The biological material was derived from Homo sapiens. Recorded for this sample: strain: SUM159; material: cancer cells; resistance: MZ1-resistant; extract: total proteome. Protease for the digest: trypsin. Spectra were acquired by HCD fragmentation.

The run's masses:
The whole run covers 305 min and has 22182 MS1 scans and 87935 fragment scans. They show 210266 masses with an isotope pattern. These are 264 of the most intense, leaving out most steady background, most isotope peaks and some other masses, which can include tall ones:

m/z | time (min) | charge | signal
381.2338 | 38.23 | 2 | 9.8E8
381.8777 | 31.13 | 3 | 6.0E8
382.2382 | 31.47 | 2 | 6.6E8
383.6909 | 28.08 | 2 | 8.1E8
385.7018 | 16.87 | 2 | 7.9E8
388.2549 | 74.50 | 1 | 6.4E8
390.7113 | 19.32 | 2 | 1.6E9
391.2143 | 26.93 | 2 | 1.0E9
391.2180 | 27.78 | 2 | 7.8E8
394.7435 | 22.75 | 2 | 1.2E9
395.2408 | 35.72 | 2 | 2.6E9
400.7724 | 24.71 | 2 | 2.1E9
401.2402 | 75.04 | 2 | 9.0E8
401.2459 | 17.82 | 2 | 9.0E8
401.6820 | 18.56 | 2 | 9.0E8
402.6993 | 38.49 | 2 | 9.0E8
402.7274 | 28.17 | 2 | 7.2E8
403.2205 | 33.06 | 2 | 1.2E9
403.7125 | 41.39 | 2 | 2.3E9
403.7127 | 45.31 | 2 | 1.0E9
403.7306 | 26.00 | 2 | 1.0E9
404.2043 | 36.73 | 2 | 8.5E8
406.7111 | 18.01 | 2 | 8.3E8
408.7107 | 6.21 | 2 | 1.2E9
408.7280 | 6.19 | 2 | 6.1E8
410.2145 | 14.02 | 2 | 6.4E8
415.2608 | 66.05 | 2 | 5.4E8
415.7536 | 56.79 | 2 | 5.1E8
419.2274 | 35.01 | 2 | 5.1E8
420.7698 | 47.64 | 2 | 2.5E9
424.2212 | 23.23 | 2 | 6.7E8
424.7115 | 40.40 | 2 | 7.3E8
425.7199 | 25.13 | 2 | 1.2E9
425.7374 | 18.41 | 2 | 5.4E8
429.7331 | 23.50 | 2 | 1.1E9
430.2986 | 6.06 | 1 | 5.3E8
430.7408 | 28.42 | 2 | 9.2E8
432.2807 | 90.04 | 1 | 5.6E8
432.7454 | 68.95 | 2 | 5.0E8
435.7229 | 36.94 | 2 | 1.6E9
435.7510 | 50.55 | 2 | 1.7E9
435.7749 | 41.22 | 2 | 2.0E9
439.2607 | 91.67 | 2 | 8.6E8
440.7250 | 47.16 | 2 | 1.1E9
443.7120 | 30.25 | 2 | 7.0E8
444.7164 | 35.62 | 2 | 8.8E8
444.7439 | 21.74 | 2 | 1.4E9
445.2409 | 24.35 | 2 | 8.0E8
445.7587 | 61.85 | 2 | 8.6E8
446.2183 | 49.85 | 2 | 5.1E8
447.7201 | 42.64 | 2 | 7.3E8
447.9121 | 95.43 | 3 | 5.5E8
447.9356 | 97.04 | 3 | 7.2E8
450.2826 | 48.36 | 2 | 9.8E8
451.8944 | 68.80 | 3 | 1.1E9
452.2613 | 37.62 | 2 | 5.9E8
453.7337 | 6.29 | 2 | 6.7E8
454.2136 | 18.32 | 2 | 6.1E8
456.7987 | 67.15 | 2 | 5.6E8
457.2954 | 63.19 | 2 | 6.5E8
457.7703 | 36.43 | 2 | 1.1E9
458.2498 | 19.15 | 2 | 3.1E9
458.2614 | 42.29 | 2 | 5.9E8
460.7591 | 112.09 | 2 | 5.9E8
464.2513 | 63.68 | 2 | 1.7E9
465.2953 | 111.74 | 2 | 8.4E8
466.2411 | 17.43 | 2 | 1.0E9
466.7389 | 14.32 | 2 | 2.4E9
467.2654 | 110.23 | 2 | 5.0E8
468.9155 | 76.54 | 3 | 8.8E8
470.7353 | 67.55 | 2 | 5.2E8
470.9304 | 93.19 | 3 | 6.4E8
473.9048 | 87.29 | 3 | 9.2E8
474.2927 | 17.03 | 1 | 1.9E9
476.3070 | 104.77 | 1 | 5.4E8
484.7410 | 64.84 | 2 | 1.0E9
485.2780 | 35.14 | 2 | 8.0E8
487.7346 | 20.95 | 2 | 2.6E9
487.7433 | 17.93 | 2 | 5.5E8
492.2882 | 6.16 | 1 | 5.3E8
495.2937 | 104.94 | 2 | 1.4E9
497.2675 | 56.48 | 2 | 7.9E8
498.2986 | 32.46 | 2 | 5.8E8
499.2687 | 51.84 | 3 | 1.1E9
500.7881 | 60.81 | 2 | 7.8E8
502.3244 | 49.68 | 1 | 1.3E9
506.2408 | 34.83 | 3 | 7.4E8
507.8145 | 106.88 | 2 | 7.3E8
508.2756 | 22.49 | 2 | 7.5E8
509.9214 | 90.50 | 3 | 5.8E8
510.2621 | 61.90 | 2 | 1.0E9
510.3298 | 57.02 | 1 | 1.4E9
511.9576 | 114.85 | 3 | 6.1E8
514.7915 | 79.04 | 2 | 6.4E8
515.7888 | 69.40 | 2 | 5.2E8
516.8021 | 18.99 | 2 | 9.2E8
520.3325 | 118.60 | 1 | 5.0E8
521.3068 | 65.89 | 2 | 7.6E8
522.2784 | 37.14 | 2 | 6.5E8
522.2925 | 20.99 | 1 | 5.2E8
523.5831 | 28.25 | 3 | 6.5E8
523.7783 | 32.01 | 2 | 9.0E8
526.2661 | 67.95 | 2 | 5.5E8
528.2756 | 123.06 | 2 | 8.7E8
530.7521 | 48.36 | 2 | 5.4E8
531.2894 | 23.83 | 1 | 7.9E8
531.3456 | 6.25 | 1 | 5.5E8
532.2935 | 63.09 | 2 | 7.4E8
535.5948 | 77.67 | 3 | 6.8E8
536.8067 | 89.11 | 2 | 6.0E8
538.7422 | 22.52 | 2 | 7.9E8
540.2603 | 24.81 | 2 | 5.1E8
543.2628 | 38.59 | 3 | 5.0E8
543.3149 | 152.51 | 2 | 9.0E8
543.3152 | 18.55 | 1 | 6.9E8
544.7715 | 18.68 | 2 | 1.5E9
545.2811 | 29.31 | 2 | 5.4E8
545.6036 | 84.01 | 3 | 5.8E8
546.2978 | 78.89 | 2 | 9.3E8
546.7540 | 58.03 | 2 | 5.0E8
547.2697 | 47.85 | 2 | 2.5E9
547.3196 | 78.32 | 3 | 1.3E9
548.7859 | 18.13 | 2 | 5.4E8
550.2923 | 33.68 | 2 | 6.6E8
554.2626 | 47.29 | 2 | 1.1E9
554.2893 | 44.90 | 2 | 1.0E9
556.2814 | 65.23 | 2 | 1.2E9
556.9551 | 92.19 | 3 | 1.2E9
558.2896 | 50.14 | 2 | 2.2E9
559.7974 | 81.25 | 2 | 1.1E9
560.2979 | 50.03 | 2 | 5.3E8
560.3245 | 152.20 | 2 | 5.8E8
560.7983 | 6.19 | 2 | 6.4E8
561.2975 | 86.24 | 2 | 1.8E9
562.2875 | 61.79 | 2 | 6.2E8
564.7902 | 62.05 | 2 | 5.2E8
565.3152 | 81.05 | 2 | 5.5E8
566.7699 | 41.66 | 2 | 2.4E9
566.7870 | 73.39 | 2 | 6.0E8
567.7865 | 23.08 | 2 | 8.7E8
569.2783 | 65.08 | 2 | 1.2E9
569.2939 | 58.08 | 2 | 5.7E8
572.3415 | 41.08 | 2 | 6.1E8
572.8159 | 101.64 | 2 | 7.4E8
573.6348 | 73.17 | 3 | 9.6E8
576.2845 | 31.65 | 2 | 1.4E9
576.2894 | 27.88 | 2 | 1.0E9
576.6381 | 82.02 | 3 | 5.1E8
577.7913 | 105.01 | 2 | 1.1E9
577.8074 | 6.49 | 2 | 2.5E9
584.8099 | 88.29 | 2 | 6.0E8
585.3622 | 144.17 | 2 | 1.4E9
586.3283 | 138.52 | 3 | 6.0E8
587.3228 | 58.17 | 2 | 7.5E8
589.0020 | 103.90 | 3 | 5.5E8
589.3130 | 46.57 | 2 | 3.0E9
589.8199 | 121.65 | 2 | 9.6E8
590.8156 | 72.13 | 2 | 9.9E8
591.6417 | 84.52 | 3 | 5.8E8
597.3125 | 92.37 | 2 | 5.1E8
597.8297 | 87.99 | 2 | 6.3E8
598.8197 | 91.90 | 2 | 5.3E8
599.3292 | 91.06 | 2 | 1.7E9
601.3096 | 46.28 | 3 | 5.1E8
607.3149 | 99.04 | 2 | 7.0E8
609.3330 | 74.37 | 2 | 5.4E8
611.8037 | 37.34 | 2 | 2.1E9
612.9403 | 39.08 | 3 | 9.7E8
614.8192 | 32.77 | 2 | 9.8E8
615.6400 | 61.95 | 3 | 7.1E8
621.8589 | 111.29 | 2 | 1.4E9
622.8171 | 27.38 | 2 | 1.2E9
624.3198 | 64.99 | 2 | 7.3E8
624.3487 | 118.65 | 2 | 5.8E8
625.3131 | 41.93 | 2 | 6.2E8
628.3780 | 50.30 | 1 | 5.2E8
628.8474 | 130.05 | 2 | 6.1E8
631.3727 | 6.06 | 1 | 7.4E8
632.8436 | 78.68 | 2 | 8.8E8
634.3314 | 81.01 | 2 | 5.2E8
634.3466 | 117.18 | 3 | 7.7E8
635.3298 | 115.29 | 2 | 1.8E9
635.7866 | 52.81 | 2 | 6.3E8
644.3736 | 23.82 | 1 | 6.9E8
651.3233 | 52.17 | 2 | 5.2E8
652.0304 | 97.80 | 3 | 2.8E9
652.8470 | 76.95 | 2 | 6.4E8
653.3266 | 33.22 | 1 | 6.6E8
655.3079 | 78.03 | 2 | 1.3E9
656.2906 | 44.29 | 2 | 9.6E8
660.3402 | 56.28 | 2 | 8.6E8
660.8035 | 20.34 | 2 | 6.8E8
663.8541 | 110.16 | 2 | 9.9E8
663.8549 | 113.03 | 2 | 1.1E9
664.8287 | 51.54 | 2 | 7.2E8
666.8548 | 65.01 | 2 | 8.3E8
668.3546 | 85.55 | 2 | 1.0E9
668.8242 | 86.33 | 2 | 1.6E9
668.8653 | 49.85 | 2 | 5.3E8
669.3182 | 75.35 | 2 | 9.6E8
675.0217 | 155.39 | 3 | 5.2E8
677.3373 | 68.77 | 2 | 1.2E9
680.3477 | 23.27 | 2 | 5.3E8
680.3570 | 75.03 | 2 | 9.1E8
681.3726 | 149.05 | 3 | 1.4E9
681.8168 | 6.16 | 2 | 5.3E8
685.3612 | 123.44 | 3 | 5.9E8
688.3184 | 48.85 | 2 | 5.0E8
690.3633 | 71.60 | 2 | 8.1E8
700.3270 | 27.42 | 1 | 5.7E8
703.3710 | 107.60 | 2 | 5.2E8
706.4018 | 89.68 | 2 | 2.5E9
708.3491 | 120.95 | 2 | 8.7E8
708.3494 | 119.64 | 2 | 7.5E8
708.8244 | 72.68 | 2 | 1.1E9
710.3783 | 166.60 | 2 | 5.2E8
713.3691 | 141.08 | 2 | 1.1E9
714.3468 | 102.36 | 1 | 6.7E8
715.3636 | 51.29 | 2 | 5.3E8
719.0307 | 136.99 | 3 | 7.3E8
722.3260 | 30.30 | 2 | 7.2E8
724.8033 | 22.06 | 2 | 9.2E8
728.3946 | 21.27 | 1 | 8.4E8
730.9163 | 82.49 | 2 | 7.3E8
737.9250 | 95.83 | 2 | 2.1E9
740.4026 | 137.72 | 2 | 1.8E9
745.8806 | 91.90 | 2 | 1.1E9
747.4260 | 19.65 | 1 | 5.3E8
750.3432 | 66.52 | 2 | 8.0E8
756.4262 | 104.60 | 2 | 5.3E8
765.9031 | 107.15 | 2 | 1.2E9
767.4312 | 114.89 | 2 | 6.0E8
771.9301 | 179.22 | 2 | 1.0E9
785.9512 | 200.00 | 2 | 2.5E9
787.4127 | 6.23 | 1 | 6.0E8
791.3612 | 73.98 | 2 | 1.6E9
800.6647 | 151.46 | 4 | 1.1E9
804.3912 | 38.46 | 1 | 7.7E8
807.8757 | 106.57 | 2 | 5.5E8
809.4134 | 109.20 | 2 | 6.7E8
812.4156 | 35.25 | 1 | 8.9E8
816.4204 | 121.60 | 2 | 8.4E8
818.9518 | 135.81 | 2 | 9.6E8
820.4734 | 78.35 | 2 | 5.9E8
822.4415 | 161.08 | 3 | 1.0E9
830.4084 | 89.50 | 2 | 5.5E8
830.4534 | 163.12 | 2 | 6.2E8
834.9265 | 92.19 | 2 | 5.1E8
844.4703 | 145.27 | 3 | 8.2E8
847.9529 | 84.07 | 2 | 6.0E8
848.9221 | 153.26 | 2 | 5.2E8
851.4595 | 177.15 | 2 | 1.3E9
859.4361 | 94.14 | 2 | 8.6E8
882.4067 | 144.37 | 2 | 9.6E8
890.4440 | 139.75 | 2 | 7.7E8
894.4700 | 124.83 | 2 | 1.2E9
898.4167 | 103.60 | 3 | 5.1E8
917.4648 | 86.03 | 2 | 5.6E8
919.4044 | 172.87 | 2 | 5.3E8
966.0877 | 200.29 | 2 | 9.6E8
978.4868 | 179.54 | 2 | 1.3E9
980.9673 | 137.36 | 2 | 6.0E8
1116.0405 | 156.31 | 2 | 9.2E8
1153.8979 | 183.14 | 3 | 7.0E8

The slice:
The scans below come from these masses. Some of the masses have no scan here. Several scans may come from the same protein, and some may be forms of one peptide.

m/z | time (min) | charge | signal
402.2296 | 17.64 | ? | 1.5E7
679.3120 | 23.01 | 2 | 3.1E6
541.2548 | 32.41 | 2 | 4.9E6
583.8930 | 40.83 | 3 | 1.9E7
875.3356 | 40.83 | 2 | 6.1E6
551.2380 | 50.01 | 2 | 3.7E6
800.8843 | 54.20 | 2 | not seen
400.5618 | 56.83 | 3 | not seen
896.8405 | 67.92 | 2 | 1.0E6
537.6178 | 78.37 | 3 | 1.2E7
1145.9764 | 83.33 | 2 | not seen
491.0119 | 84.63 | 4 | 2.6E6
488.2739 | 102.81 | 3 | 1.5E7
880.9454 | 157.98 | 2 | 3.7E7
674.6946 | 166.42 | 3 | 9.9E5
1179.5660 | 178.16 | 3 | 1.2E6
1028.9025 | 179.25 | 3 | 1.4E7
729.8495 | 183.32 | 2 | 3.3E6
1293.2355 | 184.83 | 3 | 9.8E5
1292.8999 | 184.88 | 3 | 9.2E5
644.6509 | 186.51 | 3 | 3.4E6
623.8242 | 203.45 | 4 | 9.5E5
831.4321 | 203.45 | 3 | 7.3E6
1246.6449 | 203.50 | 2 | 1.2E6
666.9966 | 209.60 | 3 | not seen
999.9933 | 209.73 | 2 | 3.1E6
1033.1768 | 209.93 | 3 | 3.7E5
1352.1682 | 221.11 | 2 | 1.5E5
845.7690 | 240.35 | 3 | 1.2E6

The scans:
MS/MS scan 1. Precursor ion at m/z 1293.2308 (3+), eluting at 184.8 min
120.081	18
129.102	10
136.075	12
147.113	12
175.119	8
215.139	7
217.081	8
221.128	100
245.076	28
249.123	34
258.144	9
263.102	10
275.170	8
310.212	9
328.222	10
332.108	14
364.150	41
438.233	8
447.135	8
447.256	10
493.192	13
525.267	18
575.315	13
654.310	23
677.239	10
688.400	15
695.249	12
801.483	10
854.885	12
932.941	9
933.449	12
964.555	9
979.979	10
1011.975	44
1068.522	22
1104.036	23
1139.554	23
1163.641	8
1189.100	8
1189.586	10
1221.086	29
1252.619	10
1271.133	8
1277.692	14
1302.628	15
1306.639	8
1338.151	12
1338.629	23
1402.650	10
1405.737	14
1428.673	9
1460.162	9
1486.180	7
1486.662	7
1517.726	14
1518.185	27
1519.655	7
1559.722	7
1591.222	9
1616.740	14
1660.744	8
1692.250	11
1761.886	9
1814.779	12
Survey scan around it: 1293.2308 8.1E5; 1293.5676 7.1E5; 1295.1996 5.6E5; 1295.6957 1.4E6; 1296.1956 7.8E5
What it could be:
* TFDESDFDDEAYYAALGTRPPINM(+15.99)EELDESYQK selected as M+2 (98%)
Source protein: Lymphokine-activated killer T-cell-originated protein kinase (PBK, Q96KB5)
Fragment ions: 147.113 [y1 +K] | 275.170 [y2 +Q] | 438.233 [y3 +Y] | 525.267 [y4 +S] | 654.310 [y5 +E] | 854.885 [y14^2+] | 932.941 [y15^2+ +R] | 1011.975 [y17^2+ +GT] | 1068.522 [y18^2+ +L] | 1104.036 [y19^2+ +A] | 1139.554 [y20^2+ +A] | 1221.086 [y21^2+ +Y] | 1302.628 [y22^2+ +Y] | 1338.151 [y23^2+ +A] | 1402.650 [y24^2+ +E] | 1460.162 [y25^2+ +D] | 1591.222 [y27^2+ +FD] | 1692.250 [y29^2+ +SD] | 249.123 [b2 +TF] | 364.150 [b3 +D] | 493.192 [b4 +E] | 695.249 [b6 +SD] | 129.102 [y1-18] | 258.144 [y2-17] | 979.979 [y17-64^2+] | 677.239 [b6-18] | 221.128 [a2] | 217.081 [internal ES] | 245.076 [internal DE] | 263.102 [internal FD] | 332.108 [internal DES] | 447.135 [internal DESD] | 120.081 [immonium F] | 136.075 [immonium Y] | 933.449 [y15^2+ isotope]

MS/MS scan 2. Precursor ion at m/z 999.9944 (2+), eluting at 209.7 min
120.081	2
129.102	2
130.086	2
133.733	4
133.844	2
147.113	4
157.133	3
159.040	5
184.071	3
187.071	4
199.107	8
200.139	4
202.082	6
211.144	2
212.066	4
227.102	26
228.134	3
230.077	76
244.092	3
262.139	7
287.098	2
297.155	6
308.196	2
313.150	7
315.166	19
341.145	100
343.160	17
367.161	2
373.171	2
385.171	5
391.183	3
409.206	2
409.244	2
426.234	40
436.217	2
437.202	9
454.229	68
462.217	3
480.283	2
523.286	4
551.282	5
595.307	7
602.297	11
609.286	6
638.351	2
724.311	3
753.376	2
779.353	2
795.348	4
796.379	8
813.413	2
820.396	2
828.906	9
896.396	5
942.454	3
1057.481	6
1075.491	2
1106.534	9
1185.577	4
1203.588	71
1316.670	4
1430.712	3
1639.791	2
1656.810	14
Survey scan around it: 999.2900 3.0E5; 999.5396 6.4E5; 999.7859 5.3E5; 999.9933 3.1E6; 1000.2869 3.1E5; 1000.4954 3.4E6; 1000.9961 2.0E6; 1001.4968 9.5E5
What it could be:
* (+43.01)-DAIPENLPPLTADFAEDK (85%)
Source protein: Albumin (ALB, P02769, Bos taurus), a common contaminant
Fragment ions: 147.113 [y1 +K] | 262.139 [y2 +D] | 391.183 [y3 +E] | 462.217 [y4 +A] | 609.286 [y5 +F] | 724.311 [y6 +D] | 795.348 [y7 +A] | 896.396 [y8 +T] | 1106.534 [y10 +PL] | 1203.588 [y11 +P] | 602.297 [y11^2+] | 1316.670 [y12 +L] | 1430.712 [y13 +N] | 1656.810 [y15 +PE] | 828.906 [y15^2+] | 159.040 [b1 +(+43.01)-D] | 230.077 [b2 +A] | 343.160 [b3 +I] | 796.379 [b7] | 129.102 [y1-18] | 130.086 [y1-17] | 373.171 [y3-18] | 1185.577 [y11-18] | 1639.791 [y15-17] | 820.396 [y15-17^2+] | 212.066 [b2-18] | 779.353 [b7-17] | 202.082 [a2] | 315.166 [a3] | 187.071 [internal AD] | 199.107 [internal PE-28] | 200.139 [internal NL-28] | 211.144 [internal IP] | 227.102 [internal PE] | 228.134 [internal NL] | 244.092 [internal EN] | 308.196 [internal LPP] | 341.145 [internal PEN] | 409.244 [internal PPLT] | 454.229 [internal IPEN] | 480.283 [internal PPLTA] | 551.282 [internal PENLP] | 595.307 [internal PPLTAD] | 120.081 [immonium F]

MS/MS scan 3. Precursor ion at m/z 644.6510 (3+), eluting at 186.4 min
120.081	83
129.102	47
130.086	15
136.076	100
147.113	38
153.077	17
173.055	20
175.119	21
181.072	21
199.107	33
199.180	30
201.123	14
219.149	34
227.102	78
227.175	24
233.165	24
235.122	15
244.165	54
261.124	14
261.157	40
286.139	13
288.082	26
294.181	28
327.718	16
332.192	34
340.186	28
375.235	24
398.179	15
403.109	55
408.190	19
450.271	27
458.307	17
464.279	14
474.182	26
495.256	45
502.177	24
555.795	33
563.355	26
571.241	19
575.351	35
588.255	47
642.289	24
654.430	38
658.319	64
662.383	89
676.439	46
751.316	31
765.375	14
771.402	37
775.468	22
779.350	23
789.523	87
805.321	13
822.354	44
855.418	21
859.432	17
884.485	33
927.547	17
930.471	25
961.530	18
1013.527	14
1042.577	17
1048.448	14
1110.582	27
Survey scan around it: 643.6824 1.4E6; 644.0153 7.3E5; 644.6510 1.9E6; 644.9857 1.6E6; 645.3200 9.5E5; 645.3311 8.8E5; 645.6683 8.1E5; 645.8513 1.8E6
What it could be:
* (+43.01)-HPYFYAPELLYYANK (75%)
Source protein: Albumin (ALB, P02769, Bos taurus), a common contaminant, if the peptide is right
Fragment ions: 147.113 [y1 +K] | 261.157 [y2 +N] | 332.192 [y3 +A] | 495.256 [y4 +Y] | 658.319 [y5 +Y] | 771.402 [y6 +L] | 884.485 [y7 +L] | 1013.527 [y8 +E] | 1110.582 [y9 +P] | 555.795 [y9^2+] | 181.072 [b1 +(+43.01)-H] | 588.255 [b4 +PYF] | 751.316 [b5 +Y] | 822.354 [b6 +A] | 1048.448 [b8 +PE] | 129.102 [y1-18] | 130.086 [y1-17] | 153.077 [a1] | 340.186 [internal PEL] | 408.190 [internal PYF] | 642.289 [internal PYFYA] | 120.081 [immonium F] | 136.076 [immonium Y]

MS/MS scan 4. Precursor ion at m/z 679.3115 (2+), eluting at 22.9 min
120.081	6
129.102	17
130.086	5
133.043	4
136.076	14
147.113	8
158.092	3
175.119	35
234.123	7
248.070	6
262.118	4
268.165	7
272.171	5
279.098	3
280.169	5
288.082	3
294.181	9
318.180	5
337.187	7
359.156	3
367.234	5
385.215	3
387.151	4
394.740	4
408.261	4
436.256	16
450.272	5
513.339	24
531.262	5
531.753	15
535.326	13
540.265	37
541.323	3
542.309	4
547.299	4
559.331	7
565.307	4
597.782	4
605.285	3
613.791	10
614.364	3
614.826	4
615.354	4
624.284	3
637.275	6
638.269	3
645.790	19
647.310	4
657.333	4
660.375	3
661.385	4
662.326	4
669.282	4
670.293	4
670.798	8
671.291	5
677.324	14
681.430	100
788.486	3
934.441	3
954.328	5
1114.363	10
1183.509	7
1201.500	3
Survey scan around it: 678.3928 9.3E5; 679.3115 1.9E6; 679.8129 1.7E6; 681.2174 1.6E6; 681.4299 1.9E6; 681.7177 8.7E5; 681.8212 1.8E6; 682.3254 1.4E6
What it could be:
* YDQNYDIRDR (90%)
Source protein: AP-3 complex subunit beta-1 (AP3B1, O00203) (or a close relative)
Fragment ions: 175.119 [y1 +R] | 559.331 [y4 +IRD] | 540.265 [y8^2+] | 597.782 [y9^2+ +D] | 279.098 [b2 +YD] | 1183.509 [b9] | 158.092 [y1-17] | 541.323 [y4-18] | 542.309 [y4-17] | 657.333 [y5-17] | 934.441 [y7-17] | 531.262 [y8-18^2+] | 531.753 [y8-17^2+] | 670.798 [prec-17^2+] | 136.076 [immonium Y]

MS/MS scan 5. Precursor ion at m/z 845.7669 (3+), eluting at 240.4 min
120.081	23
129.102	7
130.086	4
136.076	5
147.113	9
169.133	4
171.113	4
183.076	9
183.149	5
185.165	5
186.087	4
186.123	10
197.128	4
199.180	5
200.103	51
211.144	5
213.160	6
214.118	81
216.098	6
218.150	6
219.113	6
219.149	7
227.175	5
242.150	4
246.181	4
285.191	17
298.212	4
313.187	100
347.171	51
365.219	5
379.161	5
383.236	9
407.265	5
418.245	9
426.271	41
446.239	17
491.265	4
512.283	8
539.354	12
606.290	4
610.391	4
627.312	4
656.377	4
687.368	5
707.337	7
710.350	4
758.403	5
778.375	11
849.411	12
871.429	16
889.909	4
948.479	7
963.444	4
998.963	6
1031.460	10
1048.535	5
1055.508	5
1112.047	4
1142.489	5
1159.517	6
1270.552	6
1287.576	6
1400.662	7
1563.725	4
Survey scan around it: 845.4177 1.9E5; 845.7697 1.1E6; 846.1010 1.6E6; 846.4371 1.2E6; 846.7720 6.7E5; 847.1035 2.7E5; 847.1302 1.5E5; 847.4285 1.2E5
What it could be:
* (+43.01)-GLVLIAFSQYLQQC(+57.02)PFDEHVK (90%)
Source protein: Albumin (ALB, P02769, Bos taurus), a common contaminant
Fragment ions: 147.113 [y1 +K] | 246.181 [y2 +V] | 383.236 [y3 +H] | 512.283 [y4 +E] | 627.312 [y5 +D] | 871.429 [y7 +PF] | 1031.460 [y8 +C(+57.02)] | 1159.517 [y9 +Q] | 1287.576 [y10 +Q] | 1400.662 [y11 +L] | 1563.725 [y12 +Y] | 889.909 [y14^2+ +SQ] | 963.444 [y15^2+ +F] | 998.963 [y16^2+ +A] | 1055.508 [y17^2+ +I] | 1112.047 [y18^2+ +L] | 214.118 [b2 +(+43.01)-GL] | 313.187 [b3 +V] | 426.271 [b4 +L] | 539.354 [b5 +I] | 610.391 [b6 +A] | 129.102 [y1-18] | 130.086 [y1-17] | 1142.489 [y9-17] | 1270.552 [y10-17] | 186.123 [a2] | 285.191 [a3] | 185.165 [internal LV-28] | 199.180 [internal LI-28] | 213.160 [internal LV] | 216.098 [internal SQ] | 219.113 [internal AF] | 227.175 [internal LI] | 242.150 [internal LQ] | 298.212 [internal LIA] | 379.161 [internal SQY] | 120.081 [immonium F] | 136.076 [immonium Y]

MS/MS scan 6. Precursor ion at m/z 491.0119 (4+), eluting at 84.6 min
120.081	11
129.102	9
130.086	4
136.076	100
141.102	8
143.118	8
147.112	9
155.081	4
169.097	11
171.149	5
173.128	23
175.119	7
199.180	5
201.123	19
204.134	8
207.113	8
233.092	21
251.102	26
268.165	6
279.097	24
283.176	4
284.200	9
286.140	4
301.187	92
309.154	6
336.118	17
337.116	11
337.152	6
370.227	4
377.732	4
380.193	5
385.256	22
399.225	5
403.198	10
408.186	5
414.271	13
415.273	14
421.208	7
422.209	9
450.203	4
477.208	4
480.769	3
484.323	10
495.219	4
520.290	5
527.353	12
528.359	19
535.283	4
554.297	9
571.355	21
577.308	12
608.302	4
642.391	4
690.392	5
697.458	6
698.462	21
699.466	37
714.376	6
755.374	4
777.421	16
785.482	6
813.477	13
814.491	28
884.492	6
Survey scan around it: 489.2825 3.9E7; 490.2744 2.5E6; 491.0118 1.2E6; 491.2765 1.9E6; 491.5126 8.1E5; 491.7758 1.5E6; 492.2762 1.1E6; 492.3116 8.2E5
What it could be:
* DIHELFVPENKLDHVR (90%)
Source protein: Bifunctional 3'-phosphoadenosine 5'-phosphosulfate synthase 2 (PAPSS2, O95340)
Fragment ions: 175.119 [y1 +R] | 554.297 [y9^2+] | 495.219 [b4] | 608.302 [b5 +L] | 755.374 [b6 +F] | 477.208 [b4-18] | 201.123 [a2] | 120.081 [immonium F]

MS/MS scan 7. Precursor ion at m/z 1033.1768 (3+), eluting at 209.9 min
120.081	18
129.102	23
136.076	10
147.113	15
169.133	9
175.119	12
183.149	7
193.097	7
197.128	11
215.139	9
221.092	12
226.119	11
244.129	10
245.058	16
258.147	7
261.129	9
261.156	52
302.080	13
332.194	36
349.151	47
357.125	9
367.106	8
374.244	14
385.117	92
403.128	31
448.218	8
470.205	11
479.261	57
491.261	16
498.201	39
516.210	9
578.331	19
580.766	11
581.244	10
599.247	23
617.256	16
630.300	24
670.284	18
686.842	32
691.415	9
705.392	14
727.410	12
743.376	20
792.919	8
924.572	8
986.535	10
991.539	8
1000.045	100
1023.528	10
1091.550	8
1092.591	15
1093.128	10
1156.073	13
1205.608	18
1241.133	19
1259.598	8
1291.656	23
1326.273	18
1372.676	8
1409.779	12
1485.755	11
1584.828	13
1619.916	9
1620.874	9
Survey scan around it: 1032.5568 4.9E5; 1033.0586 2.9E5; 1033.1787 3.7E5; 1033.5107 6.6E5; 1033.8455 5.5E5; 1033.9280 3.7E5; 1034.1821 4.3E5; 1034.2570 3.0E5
What it could be:
* M(+15.99)N(-17.03)GTLTAVESFLTIHSGPEGLSIHDGTWK (40%)
Source protein: Saccharopine dehydrogenase-like oxidoreductase (SCCPDH, Q8NBX0), if the peptide is right
Fragment ions: 147.113 [y1 +K] | 491.261 [y4 +GTW] | 1091.550 [y20^2+] | 1156.073 [y21^2+ +E] | 1205.608 [y22^2+ +V] | 1241.133 [y23^2+ +A] | 1291.656 [y24^2+ +T] | 245.058 [b2 +M(+15.99)N(-17.03)] | 302.080 [b3 +G] | 403.128 [b4 +T] | 516.210 [b5 +L] | 617.256 [b6 +T] | 129.102 [y1-18] | 385.117 [b4-18] | 498.201 [b5-18] | 599.247 [b6-18] | 670.284 [b7-18] | 258.147 [internal GLS] | 120.081 [immonium F]

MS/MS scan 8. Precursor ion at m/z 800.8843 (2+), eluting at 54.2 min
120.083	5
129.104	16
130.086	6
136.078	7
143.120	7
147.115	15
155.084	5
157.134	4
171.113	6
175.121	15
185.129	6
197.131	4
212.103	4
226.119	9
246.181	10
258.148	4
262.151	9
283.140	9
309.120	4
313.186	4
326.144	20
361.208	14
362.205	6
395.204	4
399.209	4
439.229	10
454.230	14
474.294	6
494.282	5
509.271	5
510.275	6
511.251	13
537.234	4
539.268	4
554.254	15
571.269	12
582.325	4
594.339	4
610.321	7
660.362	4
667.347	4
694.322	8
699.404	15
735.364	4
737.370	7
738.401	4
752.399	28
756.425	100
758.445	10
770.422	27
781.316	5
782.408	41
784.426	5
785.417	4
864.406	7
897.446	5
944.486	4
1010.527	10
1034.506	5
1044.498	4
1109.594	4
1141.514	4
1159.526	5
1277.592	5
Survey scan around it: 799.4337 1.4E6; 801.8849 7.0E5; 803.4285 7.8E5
What it could be:
* LAQEN(+0.98)GWGVM(+15.99)VSHR (40%)
* LAQEN(+0.98)GW(+15.99)GVMVSHR (15%)
Source protein: Gamma-enolase (ENO2, P09104), if the peptide is right
Fragment ions (top candidate): 175.121 [y1 +R] | 399.209 [y3 +SH] | 1044.498 [y9] | 1159.526 [y10 +N(+0.98)] | 185.129 [b2 +LA] | 313.186 [b3 +Q] | 1141.514 [y10-18] | 571.269 [y10-18^2+] | 157.134 [a2]

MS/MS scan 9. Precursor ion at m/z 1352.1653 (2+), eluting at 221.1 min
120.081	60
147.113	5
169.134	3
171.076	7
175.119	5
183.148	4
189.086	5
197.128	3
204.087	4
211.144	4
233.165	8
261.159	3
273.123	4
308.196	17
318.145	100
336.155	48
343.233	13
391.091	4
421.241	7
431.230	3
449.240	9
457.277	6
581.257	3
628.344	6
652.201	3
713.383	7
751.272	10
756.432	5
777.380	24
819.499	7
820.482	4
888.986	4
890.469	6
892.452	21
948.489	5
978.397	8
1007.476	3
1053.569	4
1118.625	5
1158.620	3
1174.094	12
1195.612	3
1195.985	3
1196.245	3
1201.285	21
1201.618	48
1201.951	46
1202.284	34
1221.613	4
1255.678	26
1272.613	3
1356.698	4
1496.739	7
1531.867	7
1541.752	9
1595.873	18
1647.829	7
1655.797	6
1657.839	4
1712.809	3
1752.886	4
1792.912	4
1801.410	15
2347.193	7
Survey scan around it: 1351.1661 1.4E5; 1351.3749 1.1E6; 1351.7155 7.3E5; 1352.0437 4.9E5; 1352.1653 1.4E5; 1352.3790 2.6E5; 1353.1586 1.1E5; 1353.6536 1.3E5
What it could be:
* DDC(+57.02)FNVNIQPPVGELLLPVAM(+15.99)SEK selected as M+2 (65%)
* DDC(+57.02)FNVNIQ(+0.98)PPVGELLLPVAM(+15.99)SEK selected as M+1 (10%)
Source protein: AP-3 complex subunit beta-1 (AP3B1, O00203), if the peptide is right
Fragment ions (top candidate): 147.113 [y1 +K] | 581.257 [y5] | 777.380 [y7 +PV] | 890.469 [y8 +L] | 1595.873 [y15] | 391.091 [b3 +DDC(+57.02)] | 652.201 [b5 +FN] | 751.272 [b6 +V] | 978.397 [b8 +NI] | 713.383 [y7-64] | 1531.867 [y15-64] | 120.081 [immonium F]

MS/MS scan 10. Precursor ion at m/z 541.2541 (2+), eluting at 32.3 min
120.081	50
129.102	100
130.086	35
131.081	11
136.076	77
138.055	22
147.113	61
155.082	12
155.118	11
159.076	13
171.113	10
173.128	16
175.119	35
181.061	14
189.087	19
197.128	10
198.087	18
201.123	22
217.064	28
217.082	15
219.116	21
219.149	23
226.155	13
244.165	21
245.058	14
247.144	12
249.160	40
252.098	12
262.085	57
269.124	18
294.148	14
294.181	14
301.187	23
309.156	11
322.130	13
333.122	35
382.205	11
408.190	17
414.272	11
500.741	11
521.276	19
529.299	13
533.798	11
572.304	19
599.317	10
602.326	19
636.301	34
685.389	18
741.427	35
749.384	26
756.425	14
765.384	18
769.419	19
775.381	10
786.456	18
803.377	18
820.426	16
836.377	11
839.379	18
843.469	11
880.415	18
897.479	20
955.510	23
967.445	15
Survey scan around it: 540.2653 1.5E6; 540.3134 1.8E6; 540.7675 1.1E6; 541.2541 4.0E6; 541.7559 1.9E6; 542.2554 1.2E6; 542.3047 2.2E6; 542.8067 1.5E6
What it could be:
* M(+15.99)NALDLNM(+15.99)K (99%)
Source protein: Heme oxygenase 2 (HMOX2, P30519)
Fragment ions: 147.113 [y1 +K] | 294.148 [y2 +M(+15.99)] | 408.190 [y3 +N] | 521.276 [y4 +L] | 636.301 [y5 +D] | 749.384 [y6 +L] | 820.426 [y7 +A] | 262.085 [b2 +M(+15.99)N] | 333.122 [b3 +A] | 129.102 [y1-18] | 130.086 [y1-17] | 572.304 [y5-64] | 685.389 [y6-64] | 756.425 [y7-64] | 198.087 [b2-64] | 245.058 [b2-17] | 269.124 [b3-64] | 382.205 [b4-64]

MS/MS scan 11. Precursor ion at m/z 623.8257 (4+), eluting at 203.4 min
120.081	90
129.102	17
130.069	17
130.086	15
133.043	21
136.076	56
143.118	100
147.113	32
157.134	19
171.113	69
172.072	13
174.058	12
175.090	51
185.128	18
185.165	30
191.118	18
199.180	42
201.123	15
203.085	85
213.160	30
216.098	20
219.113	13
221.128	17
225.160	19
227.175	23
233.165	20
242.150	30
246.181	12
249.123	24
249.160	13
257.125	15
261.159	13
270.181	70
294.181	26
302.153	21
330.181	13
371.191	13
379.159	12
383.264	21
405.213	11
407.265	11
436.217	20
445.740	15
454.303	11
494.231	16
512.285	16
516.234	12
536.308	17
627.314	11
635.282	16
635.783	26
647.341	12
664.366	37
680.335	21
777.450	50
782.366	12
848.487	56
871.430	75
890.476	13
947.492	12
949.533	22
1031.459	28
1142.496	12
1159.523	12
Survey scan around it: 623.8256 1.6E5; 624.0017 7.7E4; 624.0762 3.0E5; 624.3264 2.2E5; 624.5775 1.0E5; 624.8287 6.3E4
Compared with scan 5, this peptide measures about 43.01 Da lighter. Shared peaks include that scan's y1, y2, y4, y5, y7, y8 and y9. Shifted by that mass: scan 5's b2 to 171.113, b3 to 270.181, b4 to 383.264.
What it could be:
* GLVLIAFSQYLQQC(+57.02)PFDEHVK (99%)
Source protein: Albumin (ALB, P02769, Bos taurus), a common contaminant
Fragment ions: 147.113 [y1 +K] | 246.181 [y2 +V] | 512.285 [y4 +EH] | 627.314 [y5 +D] | 871.430 [y7 +PF] | 436.217 [y7^2+] | 1031.459 [y8 +C(+57.02)] | 516.234 [y8^2+] | 1159.523 [y9 +Q] | 782.366 [y12^2+ +YLQ] | 171.113 [b2 +GL] | 270.181 [b3 +V] | 383.264 [b4 +L] | 129.102 [y1-18] | 130.086 [y1-17] | 1142.496 [y9-17] | 635.282 [y10-18^2+] | 635.783 [y10-17^2+] | 143.118 [a2] | 157.134 [internal IA-28] | 185.128 [internal IA] | 185.165 [internal LV-28] | 191.118 [internal AF-28] | 199.180 [internal LI-28] | 213.160 [internal LV] | 216.098 [internal SQ] | 219.113 [internal AF] | 227.175 [internal LI] | 242.150 [internal LQ] | 257.125 [internal QQ] | 379.159 [internal SQY] | 405.213 [internal QYL] | 120.081 [immonium F] | 133.043 [immonium C(cam)] | 136.076 [immonium Y]

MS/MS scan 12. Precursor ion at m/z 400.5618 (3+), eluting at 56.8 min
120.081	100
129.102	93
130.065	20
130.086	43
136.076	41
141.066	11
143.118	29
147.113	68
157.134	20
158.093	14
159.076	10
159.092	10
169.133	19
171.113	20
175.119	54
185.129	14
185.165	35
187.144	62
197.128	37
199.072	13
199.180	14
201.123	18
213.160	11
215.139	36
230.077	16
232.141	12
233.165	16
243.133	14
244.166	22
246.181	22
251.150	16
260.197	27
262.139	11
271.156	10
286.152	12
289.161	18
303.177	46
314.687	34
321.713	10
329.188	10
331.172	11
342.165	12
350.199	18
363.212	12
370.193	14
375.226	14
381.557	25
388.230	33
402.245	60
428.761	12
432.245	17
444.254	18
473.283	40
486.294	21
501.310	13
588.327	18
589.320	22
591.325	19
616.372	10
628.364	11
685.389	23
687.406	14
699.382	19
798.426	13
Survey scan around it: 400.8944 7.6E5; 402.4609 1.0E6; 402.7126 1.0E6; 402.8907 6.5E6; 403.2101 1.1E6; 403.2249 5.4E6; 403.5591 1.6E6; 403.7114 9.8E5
What it could be:
* SSRLPWAVAGR (99%)
Source protein: Saccharopine dehydrogenase-like oxidoreductase (SCCPDH, Q8NBX0)
Fragment ions: 175.119 [y1 +R] | 232.141 [y2 +G] | 303.177 [y3 +A] | 402.245 [y4 +V] | 473.283 [y5 +A] | 331.172 [b3 +SSR] | 444.254 [b4 +L] | 271.156 [b5^2+ +P] | 798.426 [b7 +WA] | 158.093 [y1-17] | 286.152 [y3-17] | 159.092 [immonium W]

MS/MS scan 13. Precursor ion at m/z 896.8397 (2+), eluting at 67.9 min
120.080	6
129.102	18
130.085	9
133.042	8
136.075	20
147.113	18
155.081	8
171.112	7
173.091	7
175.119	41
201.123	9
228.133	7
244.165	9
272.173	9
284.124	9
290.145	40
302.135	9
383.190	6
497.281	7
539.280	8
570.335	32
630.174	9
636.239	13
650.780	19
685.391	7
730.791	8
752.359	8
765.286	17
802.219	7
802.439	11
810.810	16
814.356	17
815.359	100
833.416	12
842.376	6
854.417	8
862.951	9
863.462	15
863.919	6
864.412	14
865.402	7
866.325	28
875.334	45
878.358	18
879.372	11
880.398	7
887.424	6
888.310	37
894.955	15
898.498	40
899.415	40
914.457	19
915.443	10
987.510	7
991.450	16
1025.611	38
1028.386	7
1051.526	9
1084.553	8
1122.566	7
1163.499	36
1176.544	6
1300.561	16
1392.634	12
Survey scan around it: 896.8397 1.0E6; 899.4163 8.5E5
What it could be:
* (+43.01)-EC(+57.02)C(+57.02)HGDLLEC(+57.02)ADDR (80%)
Source protein: Albumin (ALB, P02769, Bos taurus), a common contaminant, if the peptide is right
Fragment ions: 175.119 [y1 +R] | 290.145 [y2 +D] | 636.239 [y5 +C(+57.02)AD] | 765.286 [y6 +E] | 878.358 [y7 +L] | 991.450 [y8 +L] | 1163.499 [y10 +GD] | 1300.561 [y11 +H] | 650.780 [y11^2+] | 730.791 [y12^2+ +C(+57.02)] | 810.810 [y13^2+ +C(+57.02)] | 630.174 [b4] | 802.219 [b6 +GD] | 1028.386 [b8 +LL] | 888.310 [prec-17^2+] | 133.042 [immonium C(cam)]

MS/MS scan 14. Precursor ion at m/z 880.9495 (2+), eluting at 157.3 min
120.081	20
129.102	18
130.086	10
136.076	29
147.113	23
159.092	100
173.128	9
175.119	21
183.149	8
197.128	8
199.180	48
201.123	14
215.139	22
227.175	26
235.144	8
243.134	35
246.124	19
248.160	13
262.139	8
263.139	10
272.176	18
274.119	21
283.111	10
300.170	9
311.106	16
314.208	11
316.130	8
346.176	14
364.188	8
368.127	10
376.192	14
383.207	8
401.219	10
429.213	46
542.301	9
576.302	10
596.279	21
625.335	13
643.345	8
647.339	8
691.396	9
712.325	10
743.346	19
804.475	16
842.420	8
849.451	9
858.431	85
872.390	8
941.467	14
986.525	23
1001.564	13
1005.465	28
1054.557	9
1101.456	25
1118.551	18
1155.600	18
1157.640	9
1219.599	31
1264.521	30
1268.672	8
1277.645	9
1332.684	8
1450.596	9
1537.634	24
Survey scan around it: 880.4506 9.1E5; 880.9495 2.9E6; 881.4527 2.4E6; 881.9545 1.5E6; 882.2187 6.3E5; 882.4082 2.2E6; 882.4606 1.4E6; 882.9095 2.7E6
What it could be:
* LEWLTLM(+15.99)PNASNLDK (99%)
Source protein: Extended synaptotagmin-2 (ESYT2, A0FGR8)
Fragment ions: 147.113 [y1 +K] | 262.139 [y2 +D] | 576.302 [y5 +SNL] | 647.339 [y6 +A] | 858.431 [y8 +PN] | 1005.465 [y9 +M(+15.99)] | 1118.551 [y10 +L] | 1219.599 [y11 +T] | 1332.684 [y12 +L] | 243.134 [b2 +LE] | 429.213 [b3 +W] | 542.301 [b4 +L] | 643.345 [b5 +T] | 129.102 [y1-18] | 130.086 [y1-17] | 941.467 [y9-64] | 1054.557 [y10-64] | 1155.600 [y11-64] | 625.335 [b5-18] | 215.139 [a2] | 401.219 [a3] | 272.176 [internal WL-28] | 300.170 [internal WL] | 316.130 [internal EW] | 159.092 [immonium W]

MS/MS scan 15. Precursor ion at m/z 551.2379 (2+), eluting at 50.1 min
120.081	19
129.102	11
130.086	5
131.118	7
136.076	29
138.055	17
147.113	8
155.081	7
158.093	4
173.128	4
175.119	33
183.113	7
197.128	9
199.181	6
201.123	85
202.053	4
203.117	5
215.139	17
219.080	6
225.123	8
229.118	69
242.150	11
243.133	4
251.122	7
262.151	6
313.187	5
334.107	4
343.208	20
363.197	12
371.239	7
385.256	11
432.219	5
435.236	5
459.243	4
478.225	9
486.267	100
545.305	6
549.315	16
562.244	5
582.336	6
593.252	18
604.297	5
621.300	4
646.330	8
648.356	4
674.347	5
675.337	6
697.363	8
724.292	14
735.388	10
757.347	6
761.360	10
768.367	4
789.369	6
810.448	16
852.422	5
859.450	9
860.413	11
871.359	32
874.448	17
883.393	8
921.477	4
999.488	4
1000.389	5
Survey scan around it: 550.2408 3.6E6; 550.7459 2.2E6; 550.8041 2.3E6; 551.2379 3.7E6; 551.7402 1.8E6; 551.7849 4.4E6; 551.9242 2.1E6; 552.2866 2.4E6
What it could be:
* AM(+15.99)DFYDPAR (99%)
Source protein: Bifunctional 3'-phosphoadenosine 5'-phosphosulfate synthase 2 (PAPSS2, O95340)
Fragment ions: 175.119 [y1 +R] | 343.208 [y3 +PA] | 621.300 [y5 +YD] | 768.367 [y6 +F] | 883.393 [y7 +D] | 219.080 [b2 +AM(+15.99)] | 334.107 [b3 +D] | 158.093 [y1-17] | 155.081 [b2-64] | 120.081 [immonium F] | 136.076 [immonium Y]
Likely co-fragmented peptide: VELDNM(+15.99)PLR (2+, m/z 551.78): 229.118 [b2] | 385.256 [y3] | 646.330 [y5] | 761.360 [y6] | 874.448 [y7]

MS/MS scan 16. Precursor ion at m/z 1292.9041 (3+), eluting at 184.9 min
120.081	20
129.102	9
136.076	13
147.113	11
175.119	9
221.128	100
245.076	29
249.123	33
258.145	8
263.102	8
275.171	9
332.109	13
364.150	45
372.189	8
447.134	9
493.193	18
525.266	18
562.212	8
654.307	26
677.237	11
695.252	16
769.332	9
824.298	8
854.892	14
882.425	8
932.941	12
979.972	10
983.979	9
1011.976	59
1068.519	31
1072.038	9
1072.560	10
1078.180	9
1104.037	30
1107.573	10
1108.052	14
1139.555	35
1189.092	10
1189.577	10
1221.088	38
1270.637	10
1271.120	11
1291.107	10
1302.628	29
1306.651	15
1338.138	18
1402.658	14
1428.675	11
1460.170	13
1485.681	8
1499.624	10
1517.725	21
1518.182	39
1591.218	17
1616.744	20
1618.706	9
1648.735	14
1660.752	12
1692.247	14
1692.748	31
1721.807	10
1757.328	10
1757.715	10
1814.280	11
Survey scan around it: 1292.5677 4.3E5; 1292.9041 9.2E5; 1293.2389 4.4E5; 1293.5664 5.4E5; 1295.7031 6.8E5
What it could be:
* TFDESDFDDEAYYAALGTRPPINM(+15.99)EELDESYQK selected as M+1 (98%)
Source protein: Lymphokine-activated killer T-cell-originated protein kinase (PBK, Q96KB5)
Fragment ions: 147.113 [y1 +K] | 275.171 [y2 +Q] | 525.266 [y4 +SY] | 654.307 [y5 +E] | 769.332 [y6 +D] | 882.425 [y7 +L] | 854.892 [y14^2+] | 932.941 [y15^2+ +R] | 1011.976 [y17^2+ +GT] | 1068.519 [y18^2+ +L] | 1104.037 [y19^2+ +A] | 1139.555 [y20^2+ +A] | 1221.088 [y21^2+ +Y] | 1302.628 [y22^2+ +Y] | 1338.138 [y23^2+ +A] | 1402.658 [y24^2+ +E] | 1460.170 [y25^2+ +D] | 1591.218 [y27^2+ +FD] | 1648.735 [y28^2+ +D] | 1692.247 [y29^2+ +S] | 1814.280 [y31^2+ +DE] | 249.123 [b2 +TF] | 364.150 [b3 +D] | 493.193 [b4 +E] | 695.252 [b6 +SD] | 129.102 [y1-18] | 258.145 [y2-17] | 979.972 [y17-64^2+] | 1072.038 [y19-64^2+] | 1189.092 [y21-64^2+] | 1616.744 [y28-64^2+] | 562.212 [b5-18] | 677.237 [b6-18] | 221.128 [a2] | 245.076 [internal DE] | 263.102 [internal FD] | 332.109 [internal DES] | 447.134 [internal DESD] | 120.081 [immonium F] | 136.076 [immonium Y] | 1692.748 [y29^2+ isotope]

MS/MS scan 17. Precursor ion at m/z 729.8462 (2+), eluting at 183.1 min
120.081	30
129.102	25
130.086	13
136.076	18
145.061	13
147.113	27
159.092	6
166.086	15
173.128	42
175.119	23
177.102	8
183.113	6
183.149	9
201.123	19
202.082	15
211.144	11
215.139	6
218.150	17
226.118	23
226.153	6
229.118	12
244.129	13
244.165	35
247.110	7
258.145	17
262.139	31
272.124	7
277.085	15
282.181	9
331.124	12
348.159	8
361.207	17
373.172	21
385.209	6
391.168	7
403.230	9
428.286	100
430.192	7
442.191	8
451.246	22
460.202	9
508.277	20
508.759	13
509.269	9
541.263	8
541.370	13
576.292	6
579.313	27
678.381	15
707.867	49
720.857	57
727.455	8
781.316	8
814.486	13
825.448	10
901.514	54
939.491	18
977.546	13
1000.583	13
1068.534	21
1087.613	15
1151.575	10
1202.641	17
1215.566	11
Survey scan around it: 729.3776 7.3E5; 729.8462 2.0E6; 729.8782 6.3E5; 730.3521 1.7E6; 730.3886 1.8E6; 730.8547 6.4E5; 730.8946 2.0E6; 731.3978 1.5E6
What it could be:
* (+43.01)-TVM(+15.99)ENFVAFVDK (85%)
Source protein: Albumin (ALB, P02769, Bos taurus), a common contaminant
Fragment ions: 147.113 [y1 +K] | 262.139 [y2 +D] | 361.207 [y3 +V] | 508.277 [y4 +F] | 579.313 [y5 +A] | 678.381 [y6 +V] | 825.448 [y7 +F] | 939.491 [y8 +N] | 1068.534 [y9 +E] | 1215.566 [y10 +M(+15.99)] | 145.061 [b1 +(+43.01)-T] | 244.129 [b2 +V] | 391.168 [b3 +M(+15.99)] | 781.316 [b6 +ENF] | 129.102 [y1-18] | 130.086 [y1-17] | 1151.575 [y10-64] | 226.118 [b2-18] | 120.081 [immonium F]

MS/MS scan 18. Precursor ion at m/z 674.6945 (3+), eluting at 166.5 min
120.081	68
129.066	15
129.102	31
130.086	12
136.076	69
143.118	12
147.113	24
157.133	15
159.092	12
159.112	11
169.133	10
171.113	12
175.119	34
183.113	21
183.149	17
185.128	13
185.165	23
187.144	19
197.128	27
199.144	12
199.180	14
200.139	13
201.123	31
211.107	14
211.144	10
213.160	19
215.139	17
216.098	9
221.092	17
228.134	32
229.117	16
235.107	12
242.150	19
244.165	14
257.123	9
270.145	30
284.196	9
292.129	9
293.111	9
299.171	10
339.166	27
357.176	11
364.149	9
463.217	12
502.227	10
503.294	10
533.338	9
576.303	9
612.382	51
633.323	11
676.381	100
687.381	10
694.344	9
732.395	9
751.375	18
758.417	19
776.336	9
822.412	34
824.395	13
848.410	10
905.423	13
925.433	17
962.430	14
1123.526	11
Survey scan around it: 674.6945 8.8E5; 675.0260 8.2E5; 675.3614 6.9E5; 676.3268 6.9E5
What it could be:
* EVQYIVLQNIATM(+15.99)SIQR (99%)
Source protein: AP-3 complex subunit beta-1 (AP3B1, O00203)
Fragment ions: 175.119 [y1 +R] | 503.294 [y4 +SIQ] | 751.375 [y6 +TM(+15.99)] | 822.412 [y7 +A] | 229.117 [b2 +EV] | 357.176 [b3 +Q] | 633.323 [b5 +YI] | 732.395 [b6 +V] | 687.381 [y6-64] | 758.417 [y7-64] | 211.107 [b2-18] | 339.166 [b3-18] | 502.227 [b4-18] | 201.123 [a2] | 299.171 [internal NIA] | 136.076 [immonium Y]

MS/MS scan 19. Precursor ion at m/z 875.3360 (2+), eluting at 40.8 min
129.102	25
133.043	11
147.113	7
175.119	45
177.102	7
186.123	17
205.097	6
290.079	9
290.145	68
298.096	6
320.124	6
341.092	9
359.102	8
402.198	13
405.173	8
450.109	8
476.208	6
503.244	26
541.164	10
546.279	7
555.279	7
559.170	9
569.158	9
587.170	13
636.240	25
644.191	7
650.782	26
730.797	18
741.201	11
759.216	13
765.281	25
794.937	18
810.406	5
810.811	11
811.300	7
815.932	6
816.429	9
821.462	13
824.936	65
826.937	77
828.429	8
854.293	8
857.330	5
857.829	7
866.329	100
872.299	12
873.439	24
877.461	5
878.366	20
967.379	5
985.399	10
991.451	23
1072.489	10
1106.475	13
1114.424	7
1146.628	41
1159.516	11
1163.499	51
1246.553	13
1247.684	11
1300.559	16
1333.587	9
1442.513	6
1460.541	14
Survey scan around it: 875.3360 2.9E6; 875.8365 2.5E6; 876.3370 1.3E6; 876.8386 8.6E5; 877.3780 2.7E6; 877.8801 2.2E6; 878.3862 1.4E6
What it could be:
* EC(+57.02)C(+57.02)HGDLLEC(+57.02)ADDR (99%)
Source protein: Albumin (ALB, P02769, Bos taurus), a common contaminant
Fragment ions: 175.119 [y1 +R] | 290.145 [y2 +D] | 405.173 [y3 +D] | 476.208 [y4 +A] | 636.240 [y5 +C(+57.02)] | 765.281 [y6 +E] | 878.366 [y7 +L] | 991.451 [y8 +L] | 1106.475 [y9 +D] | 1163.499 [y10 +G] | 1300.559 [y11 +H] | 650.782 [y11^2+] | 730.797 [y12^2+ +C(+57.02)] | 810.811 [y13^2+ +C(+57.02)] | 290.079 [b2 +EC(+57.02)] | 450.109 [b3 +C(+57.02)] | 587.170 [b4 +H] | 644.191 [b5 +G] | 759.216 [b6 +D] | 872.299 [b7 +L] | 1114.424 [b9 +LE] | 569.158 [b4-18] | 741.201 [b6-18] | 854.293 [b7-18] | 967.379 [b8-18] | 1442.513 [b12-18] | 559.170 [a4] | 866.329 [prec-18^2+] | 298.096 [internal C(+57.02)H] | 133.043 [immonium C(cam)]

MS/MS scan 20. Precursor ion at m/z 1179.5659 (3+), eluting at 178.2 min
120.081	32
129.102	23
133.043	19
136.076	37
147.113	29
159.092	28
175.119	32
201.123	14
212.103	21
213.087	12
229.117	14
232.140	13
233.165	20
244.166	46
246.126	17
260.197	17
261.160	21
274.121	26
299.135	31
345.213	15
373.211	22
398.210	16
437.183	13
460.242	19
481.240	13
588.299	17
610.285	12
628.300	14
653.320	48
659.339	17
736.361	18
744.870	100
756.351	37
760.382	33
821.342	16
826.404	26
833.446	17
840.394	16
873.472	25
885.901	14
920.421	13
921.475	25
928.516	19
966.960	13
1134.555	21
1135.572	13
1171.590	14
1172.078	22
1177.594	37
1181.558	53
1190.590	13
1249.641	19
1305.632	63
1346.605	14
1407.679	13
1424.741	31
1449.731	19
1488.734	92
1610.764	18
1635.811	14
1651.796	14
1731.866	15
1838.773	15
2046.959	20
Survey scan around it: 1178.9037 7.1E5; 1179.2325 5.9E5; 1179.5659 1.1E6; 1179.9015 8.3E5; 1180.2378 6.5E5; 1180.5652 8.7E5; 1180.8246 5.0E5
What it could be:
* IFTSLEPEHDLNDVC(+57.02)LYPNSGM(+15.99)LLTANETPK selected as M+2 (90%)
Source protein: Nucleolar protein 10 (NOL10, Q9BSC4)
Fragment ions: 147.113 [y1 +K] | 244.166 [y2 +P] | 345.213 [y3 +T] | 588.299 [y5 +NE] | 659.339 [y6 +A] | 760.382 [y7 +T] | 873.472 [y8 +L] | 1488.734 [y14] | 744.870 [y14^2+] | 1651.796 [y15 +Y] | 826.404 [y15^2+] | 261.160 [b2 +IF] | 756.351 [b13^2+] | 1610.764 [b14 +V] | 885.901 [b15^2+ +C(+57.02)] | 2046.959 [b17 +LY] | 129.102 [y1-18] | 229.117 [y4-17^2+] | 1424.741 [y14-64] | 736.361 [y14-17^2+] | 233.165 [a2] | 201.123 [internal SL] | 212.103 [internal PN] | 246.126 [internal C(+57.02)L-28] | 274.121 [internal C(+57.02)L] | 299.135 [internal PNS] | 437.183 [internal C(+57.02)LY] | 120.081 [immonium F] | 133.043 [immonium C(cam)] | 136.076 [immonium Y]

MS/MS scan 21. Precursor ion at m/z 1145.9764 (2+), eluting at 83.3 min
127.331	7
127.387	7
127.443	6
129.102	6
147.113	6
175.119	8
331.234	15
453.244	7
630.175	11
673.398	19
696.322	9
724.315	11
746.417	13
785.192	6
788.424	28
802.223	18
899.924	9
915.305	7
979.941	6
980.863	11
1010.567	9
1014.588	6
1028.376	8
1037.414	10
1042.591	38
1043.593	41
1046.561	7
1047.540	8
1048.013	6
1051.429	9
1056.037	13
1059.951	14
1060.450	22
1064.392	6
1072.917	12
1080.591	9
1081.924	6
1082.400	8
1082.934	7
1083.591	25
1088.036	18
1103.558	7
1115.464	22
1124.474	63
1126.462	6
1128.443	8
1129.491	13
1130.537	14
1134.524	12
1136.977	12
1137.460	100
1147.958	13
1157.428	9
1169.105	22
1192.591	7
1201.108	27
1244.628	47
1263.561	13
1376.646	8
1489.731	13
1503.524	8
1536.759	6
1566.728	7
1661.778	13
What it could be:
* (+43.01)-EC(+57.02)C(+57.02)HGDLLEC(+57.02)ADDRADLAK (75%)
Source protein: Albumin (ALB, P02769, Bos taurus), a common contaminant, if the peptide is right
Fragment ions: 147.113 [y1 +K] | 331.234 [y3 +LA] | 673.398 [y6 +RAD] | 788.424 [y7 +D] | 1134.524 [y10 +C(+57.02)AD] | 1263.561 [y11 +E] | 1376.646 [y12 +L] | 1489.731 [y13 +L] | 1661.778 [y15 +GD] | 899.924 [y16^2+ +H] | 979.941 [y17^2+ +C(+57.02)] | 1059.951 [y18^2+ +C(+57.02)] | 630.175 [b4] | 802.223 [b6 +GD] | 915.305 [b7 +L] | 1157.428 [b9 +LE] | 1503.524 [b12 +C(+57.02)AD] | 980.863 [b16^2+] | 1037.414 [b17^2+ +L] | 1072.917 [b18^2+ +A] | 129.102 [y1-18] | 1051.429 [y18-17^2+] | 1136.977 [prec-18^2+] | 1137.460 [prec-17^2+] | 1060.450 [y18^2+ isotope]

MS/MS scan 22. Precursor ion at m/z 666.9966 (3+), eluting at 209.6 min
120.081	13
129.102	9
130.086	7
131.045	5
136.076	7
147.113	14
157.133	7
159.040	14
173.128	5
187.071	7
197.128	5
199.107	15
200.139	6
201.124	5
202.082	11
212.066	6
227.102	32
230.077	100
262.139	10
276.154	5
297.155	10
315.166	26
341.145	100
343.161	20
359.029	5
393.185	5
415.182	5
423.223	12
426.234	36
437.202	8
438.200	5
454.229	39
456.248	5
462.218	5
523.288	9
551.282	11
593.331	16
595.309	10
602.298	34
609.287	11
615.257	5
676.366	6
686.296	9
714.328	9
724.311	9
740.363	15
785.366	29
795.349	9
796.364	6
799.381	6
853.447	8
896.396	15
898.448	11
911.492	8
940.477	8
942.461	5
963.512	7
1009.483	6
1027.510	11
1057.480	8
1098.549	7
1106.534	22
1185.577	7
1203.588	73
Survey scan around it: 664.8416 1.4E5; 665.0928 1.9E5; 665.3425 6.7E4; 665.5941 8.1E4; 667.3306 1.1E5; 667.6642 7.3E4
Same neutral mass as scan 2, at another charge and at about the same time. Shared peaks include that scan's y4, y5, y6, y7, y8, y10, y11 and y11^2+.
What it could be:
* (+43.01)-DAIPENLPPLTADFAEDK (90%)
Source protein: Albumin (ALB, P02769, Bos taurus), a common contaminant
Fragment ions: 147.113 [y1 +K] | 262.139 [y2 +D] | 462.218 [y4 +AE] | 609.287 [y5 +F] | 724.311 [y6 +D] | 795.349 [y7 +A] | 896.396 [y8 +T] | 1009.483 [y9 +L] | 1106.534 [y10 +P] | 1203.588 [y11 +P] | 602.298 [y11^2+] | 159.040 [b1 +(+43.01)-D] | 230.077 [b2 +A] | 343.161 [b3 +I] | 129.102 [y1-18] | 130.086 [y1-17] | 1185.577 [y11-18] | 212.066 [b2-18] | 131.045 [a1] | 202.082 [a2] | 315.166 [a3] | 187.071 [internal AD] | 199.107 [internal PE-28] | 227.102 [internal PE] | 341.145 [internal PEN] | 454.229 [internal IPEN] | 551.282 [internal PENLP] | 595.309 [internal PPLTAD] | 120.081 [immonium F]

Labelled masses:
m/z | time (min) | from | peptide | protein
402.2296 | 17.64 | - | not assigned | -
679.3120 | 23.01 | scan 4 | YDQNYDIRDR | AP3B1 (or a close relative)
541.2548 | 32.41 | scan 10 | M(+15.99)NALDLNM(+15.99)K | HMOX2
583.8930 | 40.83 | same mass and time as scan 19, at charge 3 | EC(+57.02)C(+57.02)HGDLLEC(+57.02)ADDR | ALB of Bos taurus, a contaminant
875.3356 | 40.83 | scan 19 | EC(+57.02)C(+57.02)HGDLLEC(+57.02)ADDR | ALB of Bos taurus, a contaminant
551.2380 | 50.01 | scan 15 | AM(+15.99)DFYDPAR | PAPSS2
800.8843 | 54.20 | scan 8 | LAQEN(+0.98)GWGVM(+15.99)VSHR (only a guess) | ENO2, if the peptide is right
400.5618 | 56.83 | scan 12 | SSRLPWAVAGR | SCCPDH
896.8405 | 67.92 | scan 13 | (+43.01)-EC(+57.02)C(+57.02)HGDLLEC(+57.02)ADDR (uncertain) | ALB of Bos taurus, a contaminant, if the peptide is right
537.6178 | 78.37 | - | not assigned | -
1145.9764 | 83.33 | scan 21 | (+43.01)-EC(+57.02)C(+57.02)HGDLLEC(+57.02)ADDRADLAK (uncertain) | ALB of Bos taurus, a contaminant, if the peptide is right
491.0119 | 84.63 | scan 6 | DIHELFVPENKLDHVR | PAPSS2
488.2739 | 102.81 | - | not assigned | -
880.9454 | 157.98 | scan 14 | LEWLTLM(+15.99)PNASNLDK | ESYT2
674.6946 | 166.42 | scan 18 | EVQYIVLQNIATM(+15.99)SIQR | AP3B1
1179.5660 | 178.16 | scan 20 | IFTSLEPEHDLNDVC(+57.02)LYPNSGM(+15.99)LLTANETPK selected as M+2 | NOL10
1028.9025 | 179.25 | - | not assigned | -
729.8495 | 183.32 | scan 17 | (+43.01)-TVM(+15.99)ENFVAFVDK | ALB of Bos taurus, a contaminant
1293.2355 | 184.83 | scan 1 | TFDESDFDDEAYYAALGTRPPINM(+15.99)EELDESYQK selected as M+2 | PBK
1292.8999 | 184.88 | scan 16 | TFDESDFDDEAYYAALGTRPPINM(+15.99)EELDESYQK selected as M+1 | PBK
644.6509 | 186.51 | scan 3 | (+43.01)-HPYFYAPELLYYANK (uncertain) | ALB of Bos taurus, a contaminant, if the peptide is right
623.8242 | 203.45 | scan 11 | GLVLIAFSQYLQQC(+57.02)PFDEHVK | ALB of Bos taurus, a contaminant
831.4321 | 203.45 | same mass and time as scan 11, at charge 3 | GLVLIAFSQYLQQC(+57.02)PFDEHVK | ALB of Bos taurus, a contaminant
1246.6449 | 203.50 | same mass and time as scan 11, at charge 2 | GLVLIAFSQYLQQC(+57.02)PFDEHVK | ALB of Bos taurus, a contaminant
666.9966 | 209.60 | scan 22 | (+43.01)-DAIPENLPPLTADFAEDK | ALB of Bos taurus, a contaminant
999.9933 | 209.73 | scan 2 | (+43.01)-DAIPENLPPLTADFAEDK | ALB of Bos taurus, a contaminant
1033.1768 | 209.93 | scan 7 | M(+15.99)N(-17.03)GTLTAVESFLTIHSGPEGLSIHDGTWK (only a guess) | SCCPDH, if the peptide is right
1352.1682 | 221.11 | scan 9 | DDC(+57.02)FNVNIQPPVGELLLPVAM(+15.99)SEK selected as M+2 (uncertain) | AP3B1, if the peptide is right
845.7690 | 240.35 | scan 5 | (+43.01)-GLVLIAFSQYLQQC(+57.02)PFDEHVK | ALB of Bos taurus, a contaminant

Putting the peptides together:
- Scans 2, 5, 11, 17, 19 and 22: 4 peptides of Albumin (ALB, P02769, Bos taurus), a common contaminant. These scans cover residues 45-65, 267-280, 319-336 and 569-580 of its 607 residues. Scans 3, 13 and 21 may belong here too.
- Scans 4 and 18: 2 peptides of AP-3 complex subunit beta-1 (AP3B1, O00203). These scans cover residues 348-364 and 564-573 of its 1094 residues. 1 of the peptides could also come from a close relative. Scan 9 may belong here too.
- Scans 6 and 15: 2 peptides of Bifunctional 3'-phosphoadenosine 5'-phosphosulfate synthase 2 (PAPSS2, O95340). These scans cover residues 223-238 and 561-569 of its 614 residues.